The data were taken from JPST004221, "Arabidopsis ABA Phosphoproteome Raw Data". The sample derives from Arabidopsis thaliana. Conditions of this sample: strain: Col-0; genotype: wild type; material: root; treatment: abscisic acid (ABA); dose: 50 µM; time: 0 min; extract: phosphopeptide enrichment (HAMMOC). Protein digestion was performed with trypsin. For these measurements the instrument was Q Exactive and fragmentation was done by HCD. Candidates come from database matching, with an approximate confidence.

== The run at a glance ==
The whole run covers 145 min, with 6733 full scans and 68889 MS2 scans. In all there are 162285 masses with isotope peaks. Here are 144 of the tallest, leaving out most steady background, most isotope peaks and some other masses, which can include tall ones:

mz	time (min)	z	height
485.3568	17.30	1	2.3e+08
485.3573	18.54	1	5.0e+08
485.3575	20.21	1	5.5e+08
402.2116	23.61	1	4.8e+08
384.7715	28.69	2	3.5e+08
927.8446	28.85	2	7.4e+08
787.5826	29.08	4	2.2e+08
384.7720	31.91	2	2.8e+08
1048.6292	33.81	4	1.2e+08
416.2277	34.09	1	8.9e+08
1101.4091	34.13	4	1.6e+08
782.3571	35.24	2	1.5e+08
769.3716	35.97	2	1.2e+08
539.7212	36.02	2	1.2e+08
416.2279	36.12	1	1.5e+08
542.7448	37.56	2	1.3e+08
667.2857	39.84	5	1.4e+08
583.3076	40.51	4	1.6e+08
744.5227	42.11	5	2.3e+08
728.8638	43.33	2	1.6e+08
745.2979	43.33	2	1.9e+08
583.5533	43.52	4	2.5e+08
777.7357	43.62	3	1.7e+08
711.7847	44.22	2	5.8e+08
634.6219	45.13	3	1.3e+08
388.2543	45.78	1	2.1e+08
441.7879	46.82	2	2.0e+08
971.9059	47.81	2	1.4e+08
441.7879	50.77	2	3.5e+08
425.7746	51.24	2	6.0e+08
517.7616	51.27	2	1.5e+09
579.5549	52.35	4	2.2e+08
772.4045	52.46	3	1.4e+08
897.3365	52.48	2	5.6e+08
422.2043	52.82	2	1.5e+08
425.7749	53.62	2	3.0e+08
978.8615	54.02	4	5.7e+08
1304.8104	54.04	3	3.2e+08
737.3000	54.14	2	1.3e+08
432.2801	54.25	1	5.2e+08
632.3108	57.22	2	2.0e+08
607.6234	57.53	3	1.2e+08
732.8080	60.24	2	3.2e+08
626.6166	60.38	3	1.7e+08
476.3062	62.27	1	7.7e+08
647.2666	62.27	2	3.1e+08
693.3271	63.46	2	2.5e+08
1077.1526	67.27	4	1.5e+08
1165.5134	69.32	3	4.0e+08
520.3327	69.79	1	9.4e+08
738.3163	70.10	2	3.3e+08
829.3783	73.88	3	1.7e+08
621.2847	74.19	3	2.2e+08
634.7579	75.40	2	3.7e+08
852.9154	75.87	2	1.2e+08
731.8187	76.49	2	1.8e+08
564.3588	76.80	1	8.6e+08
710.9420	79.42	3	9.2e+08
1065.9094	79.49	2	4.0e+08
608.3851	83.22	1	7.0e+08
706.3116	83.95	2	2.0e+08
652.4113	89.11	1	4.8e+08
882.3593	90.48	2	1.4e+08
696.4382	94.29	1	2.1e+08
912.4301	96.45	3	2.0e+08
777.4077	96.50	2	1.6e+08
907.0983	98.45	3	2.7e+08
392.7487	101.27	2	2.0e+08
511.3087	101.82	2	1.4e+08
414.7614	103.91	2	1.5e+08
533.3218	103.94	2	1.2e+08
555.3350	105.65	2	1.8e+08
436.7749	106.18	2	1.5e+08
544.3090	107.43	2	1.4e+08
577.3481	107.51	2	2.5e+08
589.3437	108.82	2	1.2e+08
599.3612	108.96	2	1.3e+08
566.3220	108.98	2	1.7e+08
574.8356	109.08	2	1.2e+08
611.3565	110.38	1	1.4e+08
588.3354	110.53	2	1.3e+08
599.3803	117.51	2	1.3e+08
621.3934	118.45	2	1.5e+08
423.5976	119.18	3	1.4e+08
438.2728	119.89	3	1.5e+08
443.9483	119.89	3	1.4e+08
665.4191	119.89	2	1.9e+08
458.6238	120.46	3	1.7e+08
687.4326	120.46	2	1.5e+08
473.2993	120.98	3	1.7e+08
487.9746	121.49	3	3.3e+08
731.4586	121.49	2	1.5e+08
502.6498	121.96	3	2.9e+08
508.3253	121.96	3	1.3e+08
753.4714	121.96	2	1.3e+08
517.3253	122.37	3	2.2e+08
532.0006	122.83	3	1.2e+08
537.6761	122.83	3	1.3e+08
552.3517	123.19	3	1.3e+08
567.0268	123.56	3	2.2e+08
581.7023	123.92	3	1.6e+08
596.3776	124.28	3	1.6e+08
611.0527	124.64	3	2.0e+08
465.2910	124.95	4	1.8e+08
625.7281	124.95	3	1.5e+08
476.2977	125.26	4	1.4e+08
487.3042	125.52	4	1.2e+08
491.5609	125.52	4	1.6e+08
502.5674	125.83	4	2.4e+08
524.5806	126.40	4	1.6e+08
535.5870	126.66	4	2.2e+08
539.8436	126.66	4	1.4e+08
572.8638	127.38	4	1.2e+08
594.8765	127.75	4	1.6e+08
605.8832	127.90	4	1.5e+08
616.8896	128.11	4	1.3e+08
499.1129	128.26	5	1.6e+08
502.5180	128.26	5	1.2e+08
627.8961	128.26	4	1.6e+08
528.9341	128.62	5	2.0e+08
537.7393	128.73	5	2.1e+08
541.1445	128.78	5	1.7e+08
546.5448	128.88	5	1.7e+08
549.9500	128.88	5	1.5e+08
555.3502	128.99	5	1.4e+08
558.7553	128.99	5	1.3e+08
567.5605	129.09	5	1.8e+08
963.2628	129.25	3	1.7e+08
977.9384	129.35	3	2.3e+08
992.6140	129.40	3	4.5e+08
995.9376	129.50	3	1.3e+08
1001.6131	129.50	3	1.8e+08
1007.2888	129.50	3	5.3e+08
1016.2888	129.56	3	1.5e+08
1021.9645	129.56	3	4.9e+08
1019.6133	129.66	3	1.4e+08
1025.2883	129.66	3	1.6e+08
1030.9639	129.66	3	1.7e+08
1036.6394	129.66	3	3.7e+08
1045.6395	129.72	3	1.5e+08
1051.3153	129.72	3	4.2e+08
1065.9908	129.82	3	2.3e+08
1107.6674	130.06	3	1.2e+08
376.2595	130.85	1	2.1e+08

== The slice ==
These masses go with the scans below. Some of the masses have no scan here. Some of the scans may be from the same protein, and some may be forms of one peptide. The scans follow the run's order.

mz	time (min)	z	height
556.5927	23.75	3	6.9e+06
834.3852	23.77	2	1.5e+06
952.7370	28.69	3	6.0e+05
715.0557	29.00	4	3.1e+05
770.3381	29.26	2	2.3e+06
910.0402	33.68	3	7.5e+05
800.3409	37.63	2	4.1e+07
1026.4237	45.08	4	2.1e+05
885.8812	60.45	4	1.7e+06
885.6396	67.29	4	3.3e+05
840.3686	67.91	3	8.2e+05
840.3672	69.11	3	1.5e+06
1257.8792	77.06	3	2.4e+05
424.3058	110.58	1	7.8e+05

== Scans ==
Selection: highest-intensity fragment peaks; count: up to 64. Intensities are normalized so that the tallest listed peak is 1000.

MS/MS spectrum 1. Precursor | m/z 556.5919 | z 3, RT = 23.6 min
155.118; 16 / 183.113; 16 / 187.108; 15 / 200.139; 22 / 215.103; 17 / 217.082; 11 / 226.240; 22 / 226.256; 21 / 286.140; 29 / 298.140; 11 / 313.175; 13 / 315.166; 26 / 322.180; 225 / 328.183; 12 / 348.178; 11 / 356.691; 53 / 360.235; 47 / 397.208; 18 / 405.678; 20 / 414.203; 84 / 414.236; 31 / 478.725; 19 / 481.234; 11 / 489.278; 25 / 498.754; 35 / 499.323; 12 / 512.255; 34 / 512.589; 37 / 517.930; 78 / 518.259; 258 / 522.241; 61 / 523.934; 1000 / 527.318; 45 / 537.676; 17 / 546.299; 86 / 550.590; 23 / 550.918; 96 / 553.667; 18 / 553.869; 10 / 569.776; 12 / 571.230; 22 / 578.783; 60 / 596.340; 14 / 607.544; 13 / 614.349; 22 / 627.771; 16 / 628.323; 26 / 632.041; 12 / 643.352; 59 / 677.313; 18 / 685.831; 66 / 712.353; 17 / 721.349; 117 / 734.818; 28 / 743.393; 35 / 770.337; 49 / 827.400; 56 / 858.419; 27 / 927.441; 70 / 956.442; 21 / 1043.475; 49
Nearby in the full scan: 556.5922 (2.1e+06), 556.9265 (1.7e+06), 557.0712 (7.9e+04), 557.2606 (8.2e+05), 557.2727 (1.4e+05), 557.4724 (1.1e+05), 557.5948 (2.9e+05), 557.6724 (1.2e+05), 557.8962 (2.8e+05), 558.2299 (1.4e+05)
Fragment annotation:
b2-NH3 183.11
internal-DV-CO 187.11
b2 200.14
internal-DV 215.10
internal-SE 217.08
internal-ADV 286.14
b3-NH3 298.14
y6-H2O++ 313.18
b3 315.17
y6++ 322.18
y7-H3PO4++ 356.69
y3 360.24
b4-NH3 397.21
y7++ 405.68
y8-H3PO4++ 414.20
b4 414.24
y9-H3PO4++ 478.73
y4 489.28
a5 499.32
y10-H3PO4++ 522.24
p-H3PO4+++ 523.93
b5 527.32
y5 546.30
p-H2O+++ 550.59
p-NH3+++ 550.92
y10++ 571.23
y11-H3PO4++ 578.78
b6-H2O 596.34
b6 614.35
y11++ 627.77
y12-H3PO4++ 628.32
y6 643.35
y13-H3PO4++ 685.83
y14-H3PO4++ 721.35
y13++ 734.82
b7 743.39
y14++ 770.34
y8-H3PO4 827.40
b8 858.42
b9-H3PO4 927.44
y9-H3PO4 956.44
y10-H3PO4 1043.48
Match: KADVLSEDS(+79.97)PGEGRK, probability 99%
Protein: Dentin sialophosphoprotein-like protein (T5N23_120, Q9M1S4)

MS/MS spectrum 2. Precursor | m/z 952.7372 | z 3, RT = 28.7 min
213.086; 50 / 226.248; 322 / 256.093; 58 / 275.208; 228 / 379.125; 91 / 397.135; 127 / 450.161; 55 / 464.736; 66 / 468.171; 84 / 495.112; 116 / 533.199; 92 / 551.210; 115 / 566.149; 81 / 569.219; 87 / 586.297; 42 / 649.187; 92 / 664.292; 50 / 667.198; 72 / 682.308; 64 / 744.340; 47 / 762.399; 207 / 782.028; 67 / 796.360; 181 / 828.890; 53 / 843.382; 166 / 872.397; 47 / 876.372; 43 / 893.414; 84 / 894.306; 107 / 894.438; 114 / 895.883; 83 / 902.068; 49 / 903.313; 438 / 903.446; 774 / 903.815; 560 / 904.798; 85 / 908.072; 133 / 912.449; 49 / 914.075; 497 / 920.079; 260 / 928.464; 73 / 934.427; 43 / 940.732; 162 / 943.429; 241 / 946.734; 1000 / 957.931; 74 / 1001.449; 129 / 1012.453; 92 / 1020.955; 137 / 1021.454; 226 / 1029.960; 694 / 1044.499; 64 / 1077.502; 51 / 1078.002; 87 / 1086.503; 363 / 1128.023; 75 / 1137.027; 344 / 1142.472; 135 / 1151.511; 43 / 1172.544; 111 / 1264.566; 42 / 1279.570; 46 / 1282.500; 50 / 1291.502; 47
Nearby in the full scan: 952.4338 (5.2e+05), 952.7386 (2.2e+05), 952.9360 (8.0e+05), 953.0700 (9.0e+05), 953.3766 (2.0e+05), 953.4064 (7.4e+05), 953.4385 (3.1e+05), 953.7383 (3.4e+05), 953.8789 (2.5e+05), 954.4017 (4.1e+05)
Fragment annotation:
b2-H2O 213.09
y2 275.21
y7++ 464.74
b4-H2O 495.11
b5-H2O 566.15
y9++ 586.30
b6-H2O 667.20
y13++ 828.89
y14++ 893.41
p-H3PO4+++ 920.08
y7 928.46
p-H2O+++ 946.73
y15++ 957.93
y16++ 1001.45
y17-H2O++ 1020.96
y17-NH3++ 1021.45
y17++ 1029.96
y18-H2O++ 1077.50
y18-H2O++ M+1 1078.00
y18++ 1086.50
y19-H2O++ 1128.02
y19++ 1137.03
y20++ 1172.54
y22-H3PO4++ 1264.57
b22-H2O++ 1282.50
b22++ 1291.50
Match: ETS(+79.97)DATLGSEENQQDKDHQC(+57.02)LDKK, probability 75%; alternatively ET(+79.97)SDATLGSEENQQDKDHQC(+57.02)LDKK, probability 25%
Protein: Dentin sialophosphoprotein-like protein (T5N23_120, Q9M1S4)

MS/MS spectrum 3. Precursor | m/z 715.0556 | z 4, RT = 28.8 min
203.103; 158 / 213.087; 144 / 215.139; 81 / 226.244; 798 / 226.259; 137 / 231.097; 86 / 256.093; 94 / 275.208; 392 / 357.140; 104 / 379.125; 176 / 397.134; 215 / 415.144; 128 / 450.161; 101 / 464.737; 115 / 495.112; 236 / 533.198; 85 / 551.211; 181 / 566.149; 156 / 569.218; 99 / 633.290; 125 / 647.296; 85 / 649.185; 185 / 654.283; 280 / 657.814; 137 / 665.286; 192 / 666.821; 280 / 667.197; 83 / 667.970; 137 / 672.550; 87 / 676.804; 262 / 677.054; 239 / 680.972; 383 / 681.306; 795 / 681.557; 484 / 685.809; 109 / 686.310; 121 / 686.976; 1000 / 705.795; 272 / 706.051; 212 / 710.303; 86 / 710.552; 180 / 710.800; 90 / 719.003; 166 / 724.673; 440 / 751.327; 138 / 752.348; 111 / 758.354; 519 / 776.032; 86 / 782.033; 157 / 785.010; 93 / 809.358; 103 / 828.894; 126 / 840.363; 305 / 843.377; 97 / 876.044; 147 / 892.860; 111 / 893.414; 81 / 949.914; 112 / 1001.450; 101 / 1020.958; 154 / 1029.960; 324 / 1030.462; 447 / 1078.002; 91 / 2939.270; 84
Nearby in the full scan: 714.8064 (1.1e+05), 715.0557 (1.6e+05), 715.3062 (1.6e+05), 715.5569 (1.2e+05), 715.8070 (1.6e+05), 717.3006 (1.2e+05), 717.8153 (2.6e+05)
Fragment annotation:
a2 203.10
b2-H2O 213.09
b2 231.10
y2 275.21
b4-H3PO4 415.14
y7++ 464.74
b4-H2O 495.11
b5-H2O 566.15
b6-H2O 667.20
y16+++ 667.97
y17+++ 686.98
p-H2O++++ 710.30
p-NH3++++ 710.55
p-NH3++++ M+1 710.80
y18+++ 724.67
y19+++ 758.35
y20+++ 782.03
y13++ 828.89
y22+++ 876.04
y14++ 893.41
y16++ 1001.45
y17-H2O++ 1020.96
y17++ 1029.96
y17++ M+1 1030.46
Match: ETS(+79.97)DATLGSEENQQDKDHQC(+57.02)LDKK selected as M+1, probability 85%
Protein: Dentin sialophosphoprotein-like protein (T5N23_120, Q9M1S4)

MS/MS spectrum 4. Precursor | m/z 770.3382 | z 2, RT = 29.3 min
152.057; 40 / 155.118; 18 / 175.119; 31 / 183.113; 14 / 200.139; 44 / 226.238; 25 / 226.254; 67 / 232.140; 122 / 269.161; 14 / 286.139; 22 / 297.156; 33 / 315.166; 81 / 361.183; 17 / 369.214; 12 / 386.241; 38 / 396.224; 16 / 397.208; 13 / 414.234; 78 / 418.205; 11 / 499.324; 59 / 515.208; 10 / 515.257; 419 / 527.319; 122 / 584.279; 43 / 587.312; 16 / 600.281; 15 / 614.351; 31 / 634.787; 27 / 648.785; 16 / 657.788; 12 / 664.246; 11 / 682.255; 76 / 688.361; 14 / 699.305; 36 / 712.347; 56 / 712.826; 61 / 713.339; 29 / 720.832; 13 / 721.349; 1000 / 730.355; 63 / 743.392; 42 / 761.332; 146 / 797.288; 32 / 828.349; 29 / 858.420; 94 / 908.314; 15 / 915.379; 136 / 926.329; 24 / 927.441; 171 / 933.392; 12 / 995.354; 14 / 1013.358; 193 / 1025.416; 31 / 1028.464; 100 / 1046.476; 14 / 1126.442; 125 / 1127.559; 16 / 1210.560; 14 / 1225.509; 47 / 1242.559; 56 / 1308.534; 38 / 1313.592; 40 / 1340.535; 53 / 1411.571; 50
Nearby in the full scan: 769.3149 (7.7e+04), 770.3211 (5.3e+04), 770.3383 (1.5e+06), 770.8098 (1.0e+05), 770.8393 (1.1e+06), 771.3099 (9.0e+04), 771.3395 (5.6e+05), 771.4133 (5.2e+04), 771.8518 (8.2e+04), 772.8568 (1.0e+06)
Against scan 1, this peptide measures about 128.09 Da lighter. Recurring here: scan 1's b2, b3, b4, b5, b6, b7 and b8. Shifted by that mass: scan 1's y3 to 232.14 (y2 here), y4 to 361.18 (y3 here), y5 to 418.21 (y4 here), y6 to 515.26 (y5 here).
Fragment annotation:
y1 175.12
b2-NH3 183.11
b2 200.14
y2 232.14
internal-ADV 286.14
b3-H2O 297.16
b3 315.17
y3 361.18
a4 386.24
b4-H2O 396.22
b4-NH3 397.21
b4 414.23
y4 418.21
a5 499.32
y5 515.26
b5 527.32
y6-H3PO4 584.28
b6 614.35
y6-H2O 664.25
y6 682.26
y7-H3PO4 699.31
p-H3PO4++ 721.35
b7 743.39
p-H2O++ 761.33
y7 797.29
y8-H3PO4 828.35
b8 858.42
y8-H2O 908.31
y9-H3PO4 915.38
y8 926.33
b9-H3PO4 927.44
y9-H2O 995.35
y9 1013.36
b9 1025.42
y10-H3PO4 1028.46
y10 1126.44
b12-H3PO4 1210.56
y11 1225.51
y12-H3PO4 1242.56
b12 1308.53
y13-H3PO4 1313.59
y12 1340.54
y13 1411.57
Match: KADVLSEDS(+79.97)PGEGR, probability 99%
Protein: Dentin sialophosphoprotein-like protein (T5N23_120, Q9M1S4)

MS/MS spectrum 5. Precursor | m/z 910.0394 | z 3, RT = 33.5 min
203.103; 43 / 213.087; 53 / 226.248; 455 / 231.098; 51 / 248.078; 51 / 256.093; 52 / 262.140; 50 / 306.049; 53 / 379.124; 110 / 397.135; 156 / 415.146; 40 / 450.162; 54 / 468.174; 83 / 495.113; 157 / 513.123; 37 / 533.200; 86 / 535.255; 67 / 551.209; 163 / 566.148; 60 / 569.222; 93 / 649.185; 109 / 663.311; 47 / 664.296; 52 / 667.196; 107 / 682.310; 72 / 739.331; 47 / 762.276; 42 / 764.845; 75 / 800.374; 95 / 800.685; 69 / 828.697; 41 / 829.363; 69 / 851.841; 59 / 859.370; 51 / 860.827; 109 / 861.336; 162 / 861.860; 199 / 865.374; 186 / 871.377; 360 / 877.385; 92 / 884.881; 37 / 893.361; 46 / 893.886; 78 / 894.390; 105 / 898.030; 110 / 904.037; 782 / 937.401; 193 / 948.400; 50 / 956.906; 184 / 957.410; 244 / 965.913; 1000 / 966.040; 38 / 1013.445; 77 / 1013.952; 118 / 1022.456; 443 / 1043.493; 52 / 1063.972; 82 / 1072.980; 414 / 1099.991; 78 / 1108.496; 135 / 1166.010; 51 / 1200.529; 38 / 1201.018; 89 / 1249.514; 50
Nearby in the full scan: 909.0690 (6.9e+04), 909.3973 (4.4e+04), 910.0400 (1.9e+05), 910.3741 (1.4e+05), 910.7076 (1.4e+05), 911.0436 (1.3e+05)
Fragment annotation:
a2 203.10
b2-H2O 213.09
b2 231.10
y2 262.14
b4-H3PO4 415.15
b4-H2O 495.11
b4 513.12
y4 535.26
b5-H2O 566.15
y5 663.31
b6-H2O 667.20
y12++ 764.85
y6 800.37
y13++ 829.36
p-H3PO4+++ 877.39
y14-H2O++ 884.88
y14++ 893.89
y14++ M+1 894.39
p-H2O+++ 904.04
y15++ 937.40
y16-H2O++ 956.91
y16-H2O++ M+1 957.41
y16++ 965.91
y17-H2O++ 1013.45
y17-H2O++ M+1 1013.95
y17++ 1022.46
y8 1043.49
y18-H2O++ 1063.97
y18++ 1072.98
y19-NH3++ 1099.99
y19++ 1108.50
y20++ 1166.01
y21-H3PO4++ 1200.53
y21++ 1249.51
Match: ETS(+79.97)DATLGSEENQQDKDHQC(+57.02)LDK, probability 95%
Protein: Dentin sialophosphoprotein-like protein (T5N23_120, Q9M1S4)

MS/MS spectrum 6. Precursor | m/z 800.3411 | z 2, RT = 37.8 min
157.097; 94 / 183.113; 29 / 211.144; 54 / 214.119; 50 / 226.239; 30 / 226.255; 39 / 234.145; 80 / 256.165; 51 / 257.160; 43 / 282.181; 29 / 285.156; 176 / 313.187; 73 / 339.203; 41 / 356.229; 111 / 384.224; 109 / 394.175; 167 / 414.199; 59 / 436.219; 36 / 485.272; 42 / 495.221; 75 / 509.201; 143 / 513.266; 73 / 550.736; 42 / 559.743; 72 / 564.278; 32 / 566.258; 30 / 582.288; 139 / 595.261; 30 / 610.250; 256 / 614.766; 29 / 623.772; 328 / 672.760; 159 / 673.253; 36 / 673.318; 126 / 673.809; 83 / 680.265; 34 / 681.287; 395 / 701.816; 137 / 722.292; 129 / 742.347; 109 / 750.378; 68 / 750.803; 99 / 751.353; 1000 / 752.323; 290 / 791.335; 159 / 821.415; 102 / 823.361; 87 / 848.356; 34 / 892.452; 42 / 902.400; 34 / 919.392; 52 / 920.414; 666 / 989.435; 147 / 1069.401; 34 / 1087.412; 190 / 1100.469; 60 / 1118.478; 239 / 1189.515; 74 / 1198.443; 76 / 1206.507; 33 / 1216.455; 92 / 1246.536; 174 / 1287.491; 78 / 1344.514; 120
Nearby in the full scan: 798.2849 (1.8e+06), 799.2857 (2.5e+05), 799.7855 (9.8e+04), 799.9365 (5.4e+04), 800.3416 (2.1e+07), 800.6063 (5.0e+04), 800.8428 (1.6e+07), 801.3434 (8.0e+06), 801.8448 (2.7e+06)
Fragment annotation:
b2 157.10
internal-GVG 214.12
y2 234.15
b3 256.17
internal-GVGA 285.16
b4 313.19
a5 356.23
b5 384.22
y3 394.18
a6 485.27
y10-H3PO4++ 495.22
y4 509.20
b6 513.27
y11-H3PO4++ 559.74
b7-H3PO4 582.29
y12-H3PO4++ 595.26
y5 610.25
y13-H3PO4++ 623.77
y13++ 672.76
b7 680.27
y6 681.29
y15-H3PO4++ 701.82
y14++ 722.29
b9-H3PO4 750.38
y15++ 750.80
p-H3PO4++ 751.35
y7 752.32
p-H2O++ 791.34
b10-H3PO4 821.42
y8 823.36
b9 848.36
b11-H3PO4 892.45
y9-H2O 902.40
b10 919.39
y9 920.41
y10-H3PO4 989.44
y10-H2O 1069.40
y10 1087.41
y11-H3PO4 1118.48
y12-H3PO4 1189.52
y11-H2O 1198.44
b13 1206.51
y11 1216.46
y13-H3PO4 1246.54
y12 1287.49
y13 1344.51
Match: VGVGAES(+79.97)PAAATDC(+57.02)SK, probability 99%
Protein: Dentin sialophosphoprotein-like protein (T5N23_120, Q9M1S4)

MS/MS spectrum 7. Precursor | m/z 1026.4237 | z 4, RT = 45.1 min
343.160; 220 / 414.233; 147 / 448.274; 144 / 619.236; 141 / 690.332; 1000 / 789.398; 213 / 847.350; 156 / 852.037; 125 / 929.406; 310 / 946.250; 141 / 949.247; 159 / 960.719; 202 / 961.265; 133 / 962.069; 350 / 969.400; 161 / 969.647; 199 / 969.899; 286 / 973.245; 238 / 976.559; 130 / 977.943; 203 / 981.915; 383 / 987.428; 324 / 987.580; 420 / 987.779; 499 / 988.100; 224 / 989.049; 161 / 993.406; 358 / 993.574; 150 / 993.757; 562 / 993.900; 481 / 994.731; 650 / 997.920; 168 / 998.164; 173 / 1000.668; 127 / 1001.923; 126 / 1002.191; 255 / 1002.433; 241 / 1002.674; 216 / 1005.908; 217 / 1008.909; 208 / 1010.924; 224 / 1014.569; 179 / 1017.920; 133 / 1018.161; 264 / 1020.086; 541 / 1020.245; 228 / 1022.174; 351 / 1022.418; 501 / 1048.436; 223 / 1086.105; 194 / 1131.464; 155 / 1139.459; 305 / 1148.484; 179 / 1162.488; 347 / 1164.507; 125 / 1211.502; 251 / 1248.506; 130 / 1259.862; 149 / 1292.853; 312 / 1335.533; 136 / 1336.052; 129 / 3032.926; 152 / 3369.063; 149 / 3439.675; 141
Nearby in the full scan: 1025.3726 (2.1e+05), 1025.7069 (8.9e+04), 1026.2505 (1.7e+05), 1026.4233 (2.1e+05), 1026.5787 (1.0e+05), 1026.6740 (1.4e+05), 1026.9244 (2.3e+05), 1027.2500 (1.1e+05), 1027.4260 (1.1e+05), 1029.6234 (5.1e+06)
Fragment annotation:
b3 343.16
b5 619.24
y6 690.33
y7 789.40
b7 847.35
y33++++ 969.40
y33++++ M+1 969.65
y33++++ M+2 969.90
y18-H3PO4++ 977.94
p-H3PO4++++ 1001.92
y18-H2O++ 1017.92
p-NH3++++ 1022.17
p-NH3++++ M+1 1022.42
y28+++ 1086.11
y20++ 1148.48
Match: DINEM(+15.99)EVDSKQEDEENETEDAKHSES(+79.97)AQVPEESTK, probability 40%; alternatively DINEM(+15.99)EVDSKQEDEENETEDAKHS(+79.97)ESAQVPEESTK, probability 15%; alternatively DINEM(+15.99)EVDSKQEDEENET(+79.97)EDAKHSESAQVPEESTK, probability 5%
Protein: Dentin sialophosphoprotein-like protein (T5N23_120, Q9M1S4), if the peptide is right

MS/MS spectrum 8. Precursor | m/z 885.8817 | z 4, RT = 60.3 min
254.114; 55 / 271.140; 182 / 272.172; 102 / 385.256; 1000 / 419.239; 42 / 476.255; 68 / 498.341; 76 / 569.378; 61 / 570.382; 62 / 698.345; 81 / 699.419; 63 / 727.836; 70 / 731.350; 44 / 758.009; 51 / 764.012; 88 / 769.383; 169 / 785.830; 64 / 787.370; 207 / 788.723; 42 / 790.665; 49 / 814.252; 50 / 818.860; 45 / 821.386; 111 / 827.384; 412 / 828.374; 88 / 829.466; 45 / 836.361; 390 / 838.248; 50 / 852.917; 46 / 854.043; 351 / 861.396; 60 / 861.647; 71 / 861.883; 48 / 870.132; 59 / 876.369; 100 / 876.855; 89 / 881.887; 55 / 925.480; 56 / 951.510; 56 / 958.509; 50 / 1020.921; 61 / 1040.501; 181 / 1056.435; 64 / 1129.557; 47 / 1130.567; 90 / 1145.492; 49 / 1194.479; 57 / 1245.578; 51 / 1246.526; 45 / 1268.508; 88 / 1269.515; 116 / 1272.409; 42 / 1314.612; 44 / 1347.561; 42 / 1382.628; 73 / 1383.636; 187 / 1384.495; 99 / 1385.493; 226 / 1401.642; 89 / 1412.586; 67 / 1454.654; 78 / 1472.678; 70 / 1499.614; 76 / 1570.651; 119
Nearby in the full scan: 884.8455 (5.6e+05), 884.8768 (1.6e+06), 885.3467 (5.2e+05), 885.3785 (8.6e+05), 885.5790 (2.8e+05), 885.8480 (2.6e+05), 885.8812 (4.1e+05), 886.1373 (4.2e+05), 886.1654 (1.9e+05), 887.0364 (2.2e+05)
Fragment annotation:
y6 698.35
y7 769.38
b14-H3PO4++ 836.36
p-H3PO4++++ 861.40
p-H3PO4++++ M+1 861.65
b14-H2O++ 876.37
b14-NH3++ 876.86
y9 925.48
b17++ 1020.92
y10 1040.50
b18++ 1056.44
b20-H3PO4++ 1145.49
b20++ 1194.48
b26-H3PO4++ 1401.64
Match: LS(+79.97)KEETDEENQKEEN(+0.98)GVAM(+15.99)EIDGVAGEHVEK, probability 65%; alternatively LS(+79.97)KEETDEEN(+0.98)QKEENGVAM(+15.99)EIDGVAGEHVEK, probability 15%
Protein: Dentin sialophosphoprotein-like protein (T5N23_120, Q9M1S4), if the peptide is right

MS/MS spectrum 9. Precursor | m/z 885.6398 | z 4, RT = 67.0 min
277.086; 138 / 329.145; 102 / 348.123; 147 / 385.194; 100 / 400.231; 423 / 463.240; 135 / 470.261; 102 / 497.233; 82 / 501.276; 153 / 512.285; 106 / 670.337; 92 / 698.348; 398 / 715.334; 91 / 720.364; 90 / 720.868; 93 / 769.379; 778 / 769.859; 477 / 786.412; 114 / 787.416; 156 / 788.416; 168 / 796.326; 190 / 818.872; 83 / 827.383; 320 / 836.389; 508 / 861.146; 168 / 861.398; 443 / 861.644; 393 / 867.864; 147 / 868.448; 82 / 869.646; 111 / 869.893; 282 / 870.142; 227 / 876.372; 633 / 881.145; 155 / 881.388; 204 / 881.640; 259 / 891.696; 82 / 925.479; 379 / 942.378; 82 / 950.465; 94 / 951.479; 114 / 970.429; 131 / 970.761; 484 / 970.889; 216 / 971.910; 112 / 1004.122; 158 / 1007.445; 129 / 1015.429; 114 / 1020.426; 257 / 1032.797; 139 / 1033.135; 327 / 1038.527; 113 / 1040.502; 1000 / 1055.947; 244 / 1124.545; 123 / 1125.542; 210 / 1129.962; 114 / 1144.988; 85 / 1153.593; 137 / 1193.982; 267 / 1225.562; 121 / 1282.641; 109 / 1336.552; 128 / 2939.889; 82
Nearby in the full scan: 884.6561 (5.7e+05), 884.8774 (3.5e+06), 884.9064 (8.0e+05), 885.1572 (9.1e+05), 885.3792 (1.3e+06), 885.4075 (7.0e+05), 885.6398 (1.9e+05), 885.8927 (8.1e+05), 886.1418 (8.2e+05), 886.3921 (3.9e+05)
Fragment annotation:
internal-AM(+15.99)E 348.12
y7++ 385.19
y9++ 463.24
y4 512.29
b6-H3PO4 670.34
y6 698.35
y13++ 715.33
y7 769.38
b20+++ 796.33
p-H3PO4++++ 861.15
p-H3PO4++++ M+1 861.40
p-H3PO4++++ M+2 861.64
y8 868.45
p-CH4SO++++ 869.65
p-CH4SO++++ M+1 869.89
p-CH4SO++++ M+2 870.14
p-H2O++++ 881.15
p-NH3++++ 881.39
p-NH3++++ M+1 881.64
y9 925.48
b15++ 942.38
b16++ 970.89
b17++ 1020.43
y10 1040.50
b18++ 1055.95
b20-H3PO4++ 1144.99
y11 1153.59
b20++ 1193.98
y12 1282.64
b23++ 1336.55
Match: LS(+79.97)KEETDEENQKEENGVAM(+15.99)EIDGVAGEHVEK, probability 65%; alternatively LSKEET(+79.97)DEENQKEENGVAM(+15.99)EIDGVAGEHVEK, probability 25%
Protein: Dentin sialophosphoprotein-like protein (T5N23_120, Q9M1S4)

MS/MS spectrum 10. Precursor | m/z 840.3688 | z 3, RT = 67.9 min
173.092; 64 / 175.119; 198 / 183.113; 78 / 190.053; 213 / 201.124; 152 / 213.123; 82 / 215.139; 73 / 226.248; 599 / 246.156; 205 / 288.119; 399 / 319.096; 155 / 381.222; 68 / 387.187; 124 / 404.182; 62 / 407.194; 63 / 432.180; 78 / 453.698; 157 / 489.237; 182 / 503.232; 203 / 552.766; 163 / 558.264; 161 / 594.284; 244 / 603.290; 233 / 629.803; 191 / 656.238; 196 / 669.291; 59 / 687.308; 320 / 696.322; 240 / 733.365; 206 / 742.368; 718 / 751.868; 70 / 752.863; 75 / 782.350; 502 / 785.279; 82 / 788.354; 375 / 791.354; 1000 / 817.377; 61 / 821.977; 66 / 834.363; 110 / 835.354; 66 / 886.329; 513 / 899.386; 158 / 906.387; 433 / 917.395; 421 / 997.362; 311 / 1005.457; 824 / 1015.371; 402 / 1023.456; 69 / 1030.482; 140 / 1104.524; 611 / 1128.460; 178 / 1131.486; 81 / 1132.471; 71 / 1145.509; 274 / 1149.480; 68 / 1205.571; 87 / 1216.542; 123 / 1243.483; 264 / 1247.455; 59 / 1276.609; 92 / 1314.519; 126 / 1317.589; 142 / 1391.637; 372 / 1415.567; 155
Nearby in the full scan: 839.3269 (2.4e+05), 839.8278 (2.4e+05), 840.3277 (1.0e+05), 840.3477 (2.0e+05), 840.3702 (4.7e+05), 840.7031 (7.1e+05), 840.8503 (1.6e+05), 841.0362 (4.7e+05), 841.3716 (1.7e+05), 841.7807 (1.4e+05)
Fragment annotation:
internal-TA 173.09
y1 175.12
internal-VT-H2O 183.11
internal-VT 201.12
y2 246.16
internal-TAD 288.12
internal-VTAD 387.19
b8++ 453.70
y4 489.24
b9++ 503.23
b10++ 552.77
y5-H3PO4 558.26
b11-H2O++ 594.28
b11++ 603.29
b12-H2O++ 629.80
y5 656.24
y6-H3PO4 687.31
b13++ 696.32
b14++ 752.86
y6 785.28
y7-H3PO4 788.35
b7 791.35
b15++ 817.38
p-H2O+++ 834.36
y7 886.33
b8 906.39
y8-H3PO4 917.40
y8-H2O 997.36
b9 1005.46
y8 1015.37
y9-H3PO4 1030.48
b10 1104.52
y9 1128.46
y10-H3PO4 1145.51
b11 1205.57
y11-H3PO4 1216.54
y10 1243.48
b12 1276.61
y11 1314.52
y12-H3PO4 1317.59
b13 1391.64
y12 1415.57
Match: KVTDM(+15.99)AEDVVTADIETES(+79.97)NEAR, probability 99%
Protein: Dentin sialophosphoprotein-like protein (T5N23_120, Q9M1S4)

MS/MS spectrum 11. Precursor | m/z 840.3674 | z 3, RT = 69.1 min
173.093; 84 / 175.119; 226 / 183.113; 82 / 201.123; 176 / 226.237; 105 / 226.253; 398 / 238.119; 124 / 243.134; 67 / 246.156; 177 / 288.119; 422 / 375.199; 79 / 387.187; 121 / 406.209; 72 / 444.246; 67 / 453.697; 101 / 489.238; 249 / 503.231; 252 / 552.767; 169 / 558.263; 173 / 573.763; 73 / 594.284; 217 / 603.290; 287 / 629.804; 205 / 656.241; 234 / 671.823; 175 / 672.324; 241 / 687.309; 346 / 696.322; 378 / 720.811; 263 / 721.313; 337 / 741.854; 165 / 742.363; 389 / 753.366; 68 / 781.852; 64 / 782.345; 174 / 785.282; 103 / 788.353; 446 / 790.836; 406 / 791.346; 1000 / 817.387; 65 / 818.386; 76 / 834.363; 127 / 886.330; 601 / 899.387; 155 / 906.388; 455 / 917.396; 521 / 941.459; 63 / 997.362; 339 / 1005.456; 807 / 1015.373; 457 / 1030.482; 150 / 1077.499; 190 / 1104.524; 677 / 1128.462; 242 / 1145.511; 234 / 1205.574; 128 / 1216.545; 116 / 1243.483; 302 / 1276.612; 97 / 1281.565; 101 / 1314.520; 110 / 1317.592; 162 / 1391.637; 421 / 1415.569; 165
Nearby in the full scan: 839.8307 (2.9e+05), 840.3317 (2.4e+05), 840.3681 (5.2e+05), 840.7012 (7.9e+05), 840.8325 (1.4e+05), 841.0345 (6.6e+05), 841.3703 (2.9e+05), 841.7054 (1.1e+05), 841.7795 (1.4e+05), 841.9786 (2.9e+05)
Same precursor as scan 10. Recurring here: scan 10's y5, y6, y7, y8, y9, y10, y11 and y12.
Fragment annotation:
internal-TA 173.09
y1 175.12
internal-VT-H2O 183.11
internal-VT 201.12
internal-IE 243.13
y2 246.16
internal-TAD 288.12
y3 375.20
internal-VTAD 387.19
b4 444.25
b8++ 453.70
y4 489.24
b9++ 503.23
b10++ 552.77
y5-H3PO4 558.26
b11-H2O++ 594.28
b11++ 603.29
b12-H2O++ 629.80
y5 656.24
y6-H3PO4 687.31
b13++ 696.32
y6 785.28
y7-H3PO4 788.35
b15++ 817.39
p-H2O+++ 834.36
y7 886.33
b8 906.39
y8-H3PO4 917.40
b9-CH4SO 941.46
y8-H2O 997.36
b9 1005.46
y8 1015.37
y9-H3PO4 1030.48
b10 1104.52
y9 1128.46
y10-H3PO4 1145.51
b11 1205.57
y11-H3PO4 1216.55
y10 1243.48
b12 1276.61
y11 1314.52
y12-H3PO4 1317.59
b13 1391.64
y12 1415.57
Match: KVTDM(+15.99)AEDVVTADIETES(+79.97)NEAR, probability 99%
Protein: Dentin sialophosphoprotein-like protein (T5N23_120, Q9M1S4)

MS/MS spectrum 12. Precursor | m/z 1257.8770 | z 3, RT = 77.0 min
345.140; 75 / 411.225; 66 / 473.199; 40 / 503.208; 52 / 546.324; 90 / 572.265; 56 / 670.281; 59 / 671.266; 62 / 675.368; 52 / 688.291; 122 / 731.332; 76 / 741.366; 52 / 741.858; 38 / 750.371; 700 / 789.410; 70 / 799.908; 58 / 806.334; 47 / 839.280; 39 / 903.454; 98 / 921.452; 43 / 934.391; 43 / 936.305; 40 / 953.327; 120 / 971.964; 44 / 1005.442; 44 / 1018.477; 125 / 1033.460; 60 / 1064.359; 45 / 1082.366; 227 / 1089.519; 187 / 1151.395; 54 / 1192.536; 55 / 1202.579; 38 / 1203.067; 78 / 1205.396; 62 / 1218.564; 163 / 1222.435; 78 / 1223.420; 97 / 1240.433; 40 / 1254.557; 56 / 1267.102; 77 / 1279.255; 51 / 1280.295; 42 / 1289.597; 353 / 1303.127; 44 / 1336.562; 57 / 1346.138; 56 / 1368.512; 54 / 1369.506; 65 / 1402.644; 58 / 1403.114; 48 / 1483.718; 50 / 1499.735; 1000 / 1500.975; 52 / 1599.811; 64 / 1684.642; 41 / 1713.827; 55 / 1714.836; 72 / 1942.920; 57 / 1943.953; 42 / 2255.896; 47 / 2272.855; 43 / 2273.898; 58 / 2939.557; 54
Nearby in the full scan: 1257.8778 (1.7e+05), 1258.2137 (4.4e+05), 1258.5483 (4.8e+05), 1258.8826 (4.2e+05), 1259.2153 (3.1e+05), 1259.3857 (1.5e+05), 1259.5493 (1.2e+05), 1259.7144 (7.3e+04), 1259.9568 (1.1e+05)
Fragment annotation:
internal-TQD 345.14
internal-PIAE 411.23
internal-QTQD 473.20
b6 503.21
y5 546.32
b8-H2O 670.28
b8-NH3 671.27
y6 675.37
b8 688.29
y14-H2O++ 741.37
y14-NH3++ 741.86
y14++ 750.37
y7 789.41
y15++ 799.91
b9 839.28
y8 903.45
y17++ 921.45
b10-NH3 936.31
b10 953.33
y18++ 971.96
y9 1018.48
b11-H2O 1064.36
b11 1082.37
y10 1089.52
b12-H2O 1151.40
y22++ 1202.58
y11 1218.56
b13-H2O 1222.44
b13-NH3 1223.42
b13 1240.43
y12 1289.60
b15 1368.51
b15 M+1 1369.51
y14 1499.74
y16 1713.83
y16 M+1 1714.84
y18 1942.92
b23-NH3 2255.90
b23 2272.86
Match: VGSGSDNAC(+47.98)NESAGASM(+15.99)VQTQDVPIAEADNNESNVVK, probability 90%
Protein: Dentin sialophosphoprotein-like protein (T5N23_120, Q9M1S4)

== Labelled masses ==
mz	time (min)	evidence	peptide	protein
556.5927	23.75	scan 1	KADVLSEDS(+79.97)PGEGRK	Dentin sialophosphoprotein-like protein (Q9M1S4)
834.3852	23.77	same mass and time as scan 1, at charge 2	KADVLSEDS(+79.97)PGEGRK	Dentin sialophosphoprotein-like protein (Q9M1S4)
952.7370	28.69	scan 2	ETS(+79.97)DATLGSEENQQDKDHQC(+57.02)LDKK (site uncertain)	Dentin sialophosphoprotein-like protein (Q9M1S4)
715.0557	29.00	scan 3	ETS(+79.97)DATLGSEENQQDKDHQC(+57.02)LDKK selected as M+1	Dentin sialophosphoprotein-like protein (Q9M1S4)
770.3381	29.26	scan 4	KADVLSEDS(+79.97)PGEGR	Dentin sialophosphoprotein-like protein (Q9M1S4)
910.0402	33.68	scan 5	ETS(+79.97)DATLGSEENQQDKDHQC(+57.02)LDK	Dentin sialophosphoprotein-like protein (Q9M1S4)
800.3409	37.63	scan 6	VGVGAES(+79.97)PAAATDC(+57.02)SK	Dentin sialophosphoprotein-like protein (Q9M1S4)
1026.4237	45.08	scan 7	DINEM(+15.99)EVDSKQEDEENETEDAKHSES(+79.97)AQVPEESTK (only a guess)	Dentin sialophosphoprotein-like protein (Q9M1S4), if the peptide is right
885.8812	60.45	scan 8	LS(+79.97)KEETDEENQKEEN(+0.98)GVAM(+15.99)EIDGVAGEHVEK (uncertain)	Dentin sialophosphoprotein-like protein (Q9M1S4), if the peptide is right
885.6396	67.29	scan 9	LS(+79.97)KEETDEENQKEENGVAM(+15.99)EIDGVAGEHVEK (site uncertain)	Dentin sialophosphoprotein-like protein (Q9M1S4)
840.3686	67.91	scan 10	KVTDM(+15.99)AEDVVTADIETES(+79.97)NEAR	Dentin sialophosphoprotein-like protein (Q9M1S4)
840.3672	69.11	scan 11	KVTDM(+15.99)AEDVVTADIETES(+79.97)NEAR	Dentin sialophosphoprotein-like protein (Q9M1S4)
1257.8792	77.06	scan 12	VGSGSDNAC(+47.98)NESAGASM(+15.99)VQTQDVPIAEADNNESNVVK	Dentin sialophosphoprotein-like protein (Q9M1S4)
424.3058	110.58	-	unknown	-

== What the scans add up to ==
- Scans 1, 2, 3, 4, 5, 6, 9, 10, 11 and 12: 8 peptides of Dentin sialophosphoprotein-like protein (T5N23_120, Q9M1S4). These scans cover residues 213-243, 247-283, 372-433 and 490-504 of its 792 residues. Scans 7 and 8 may belong here too.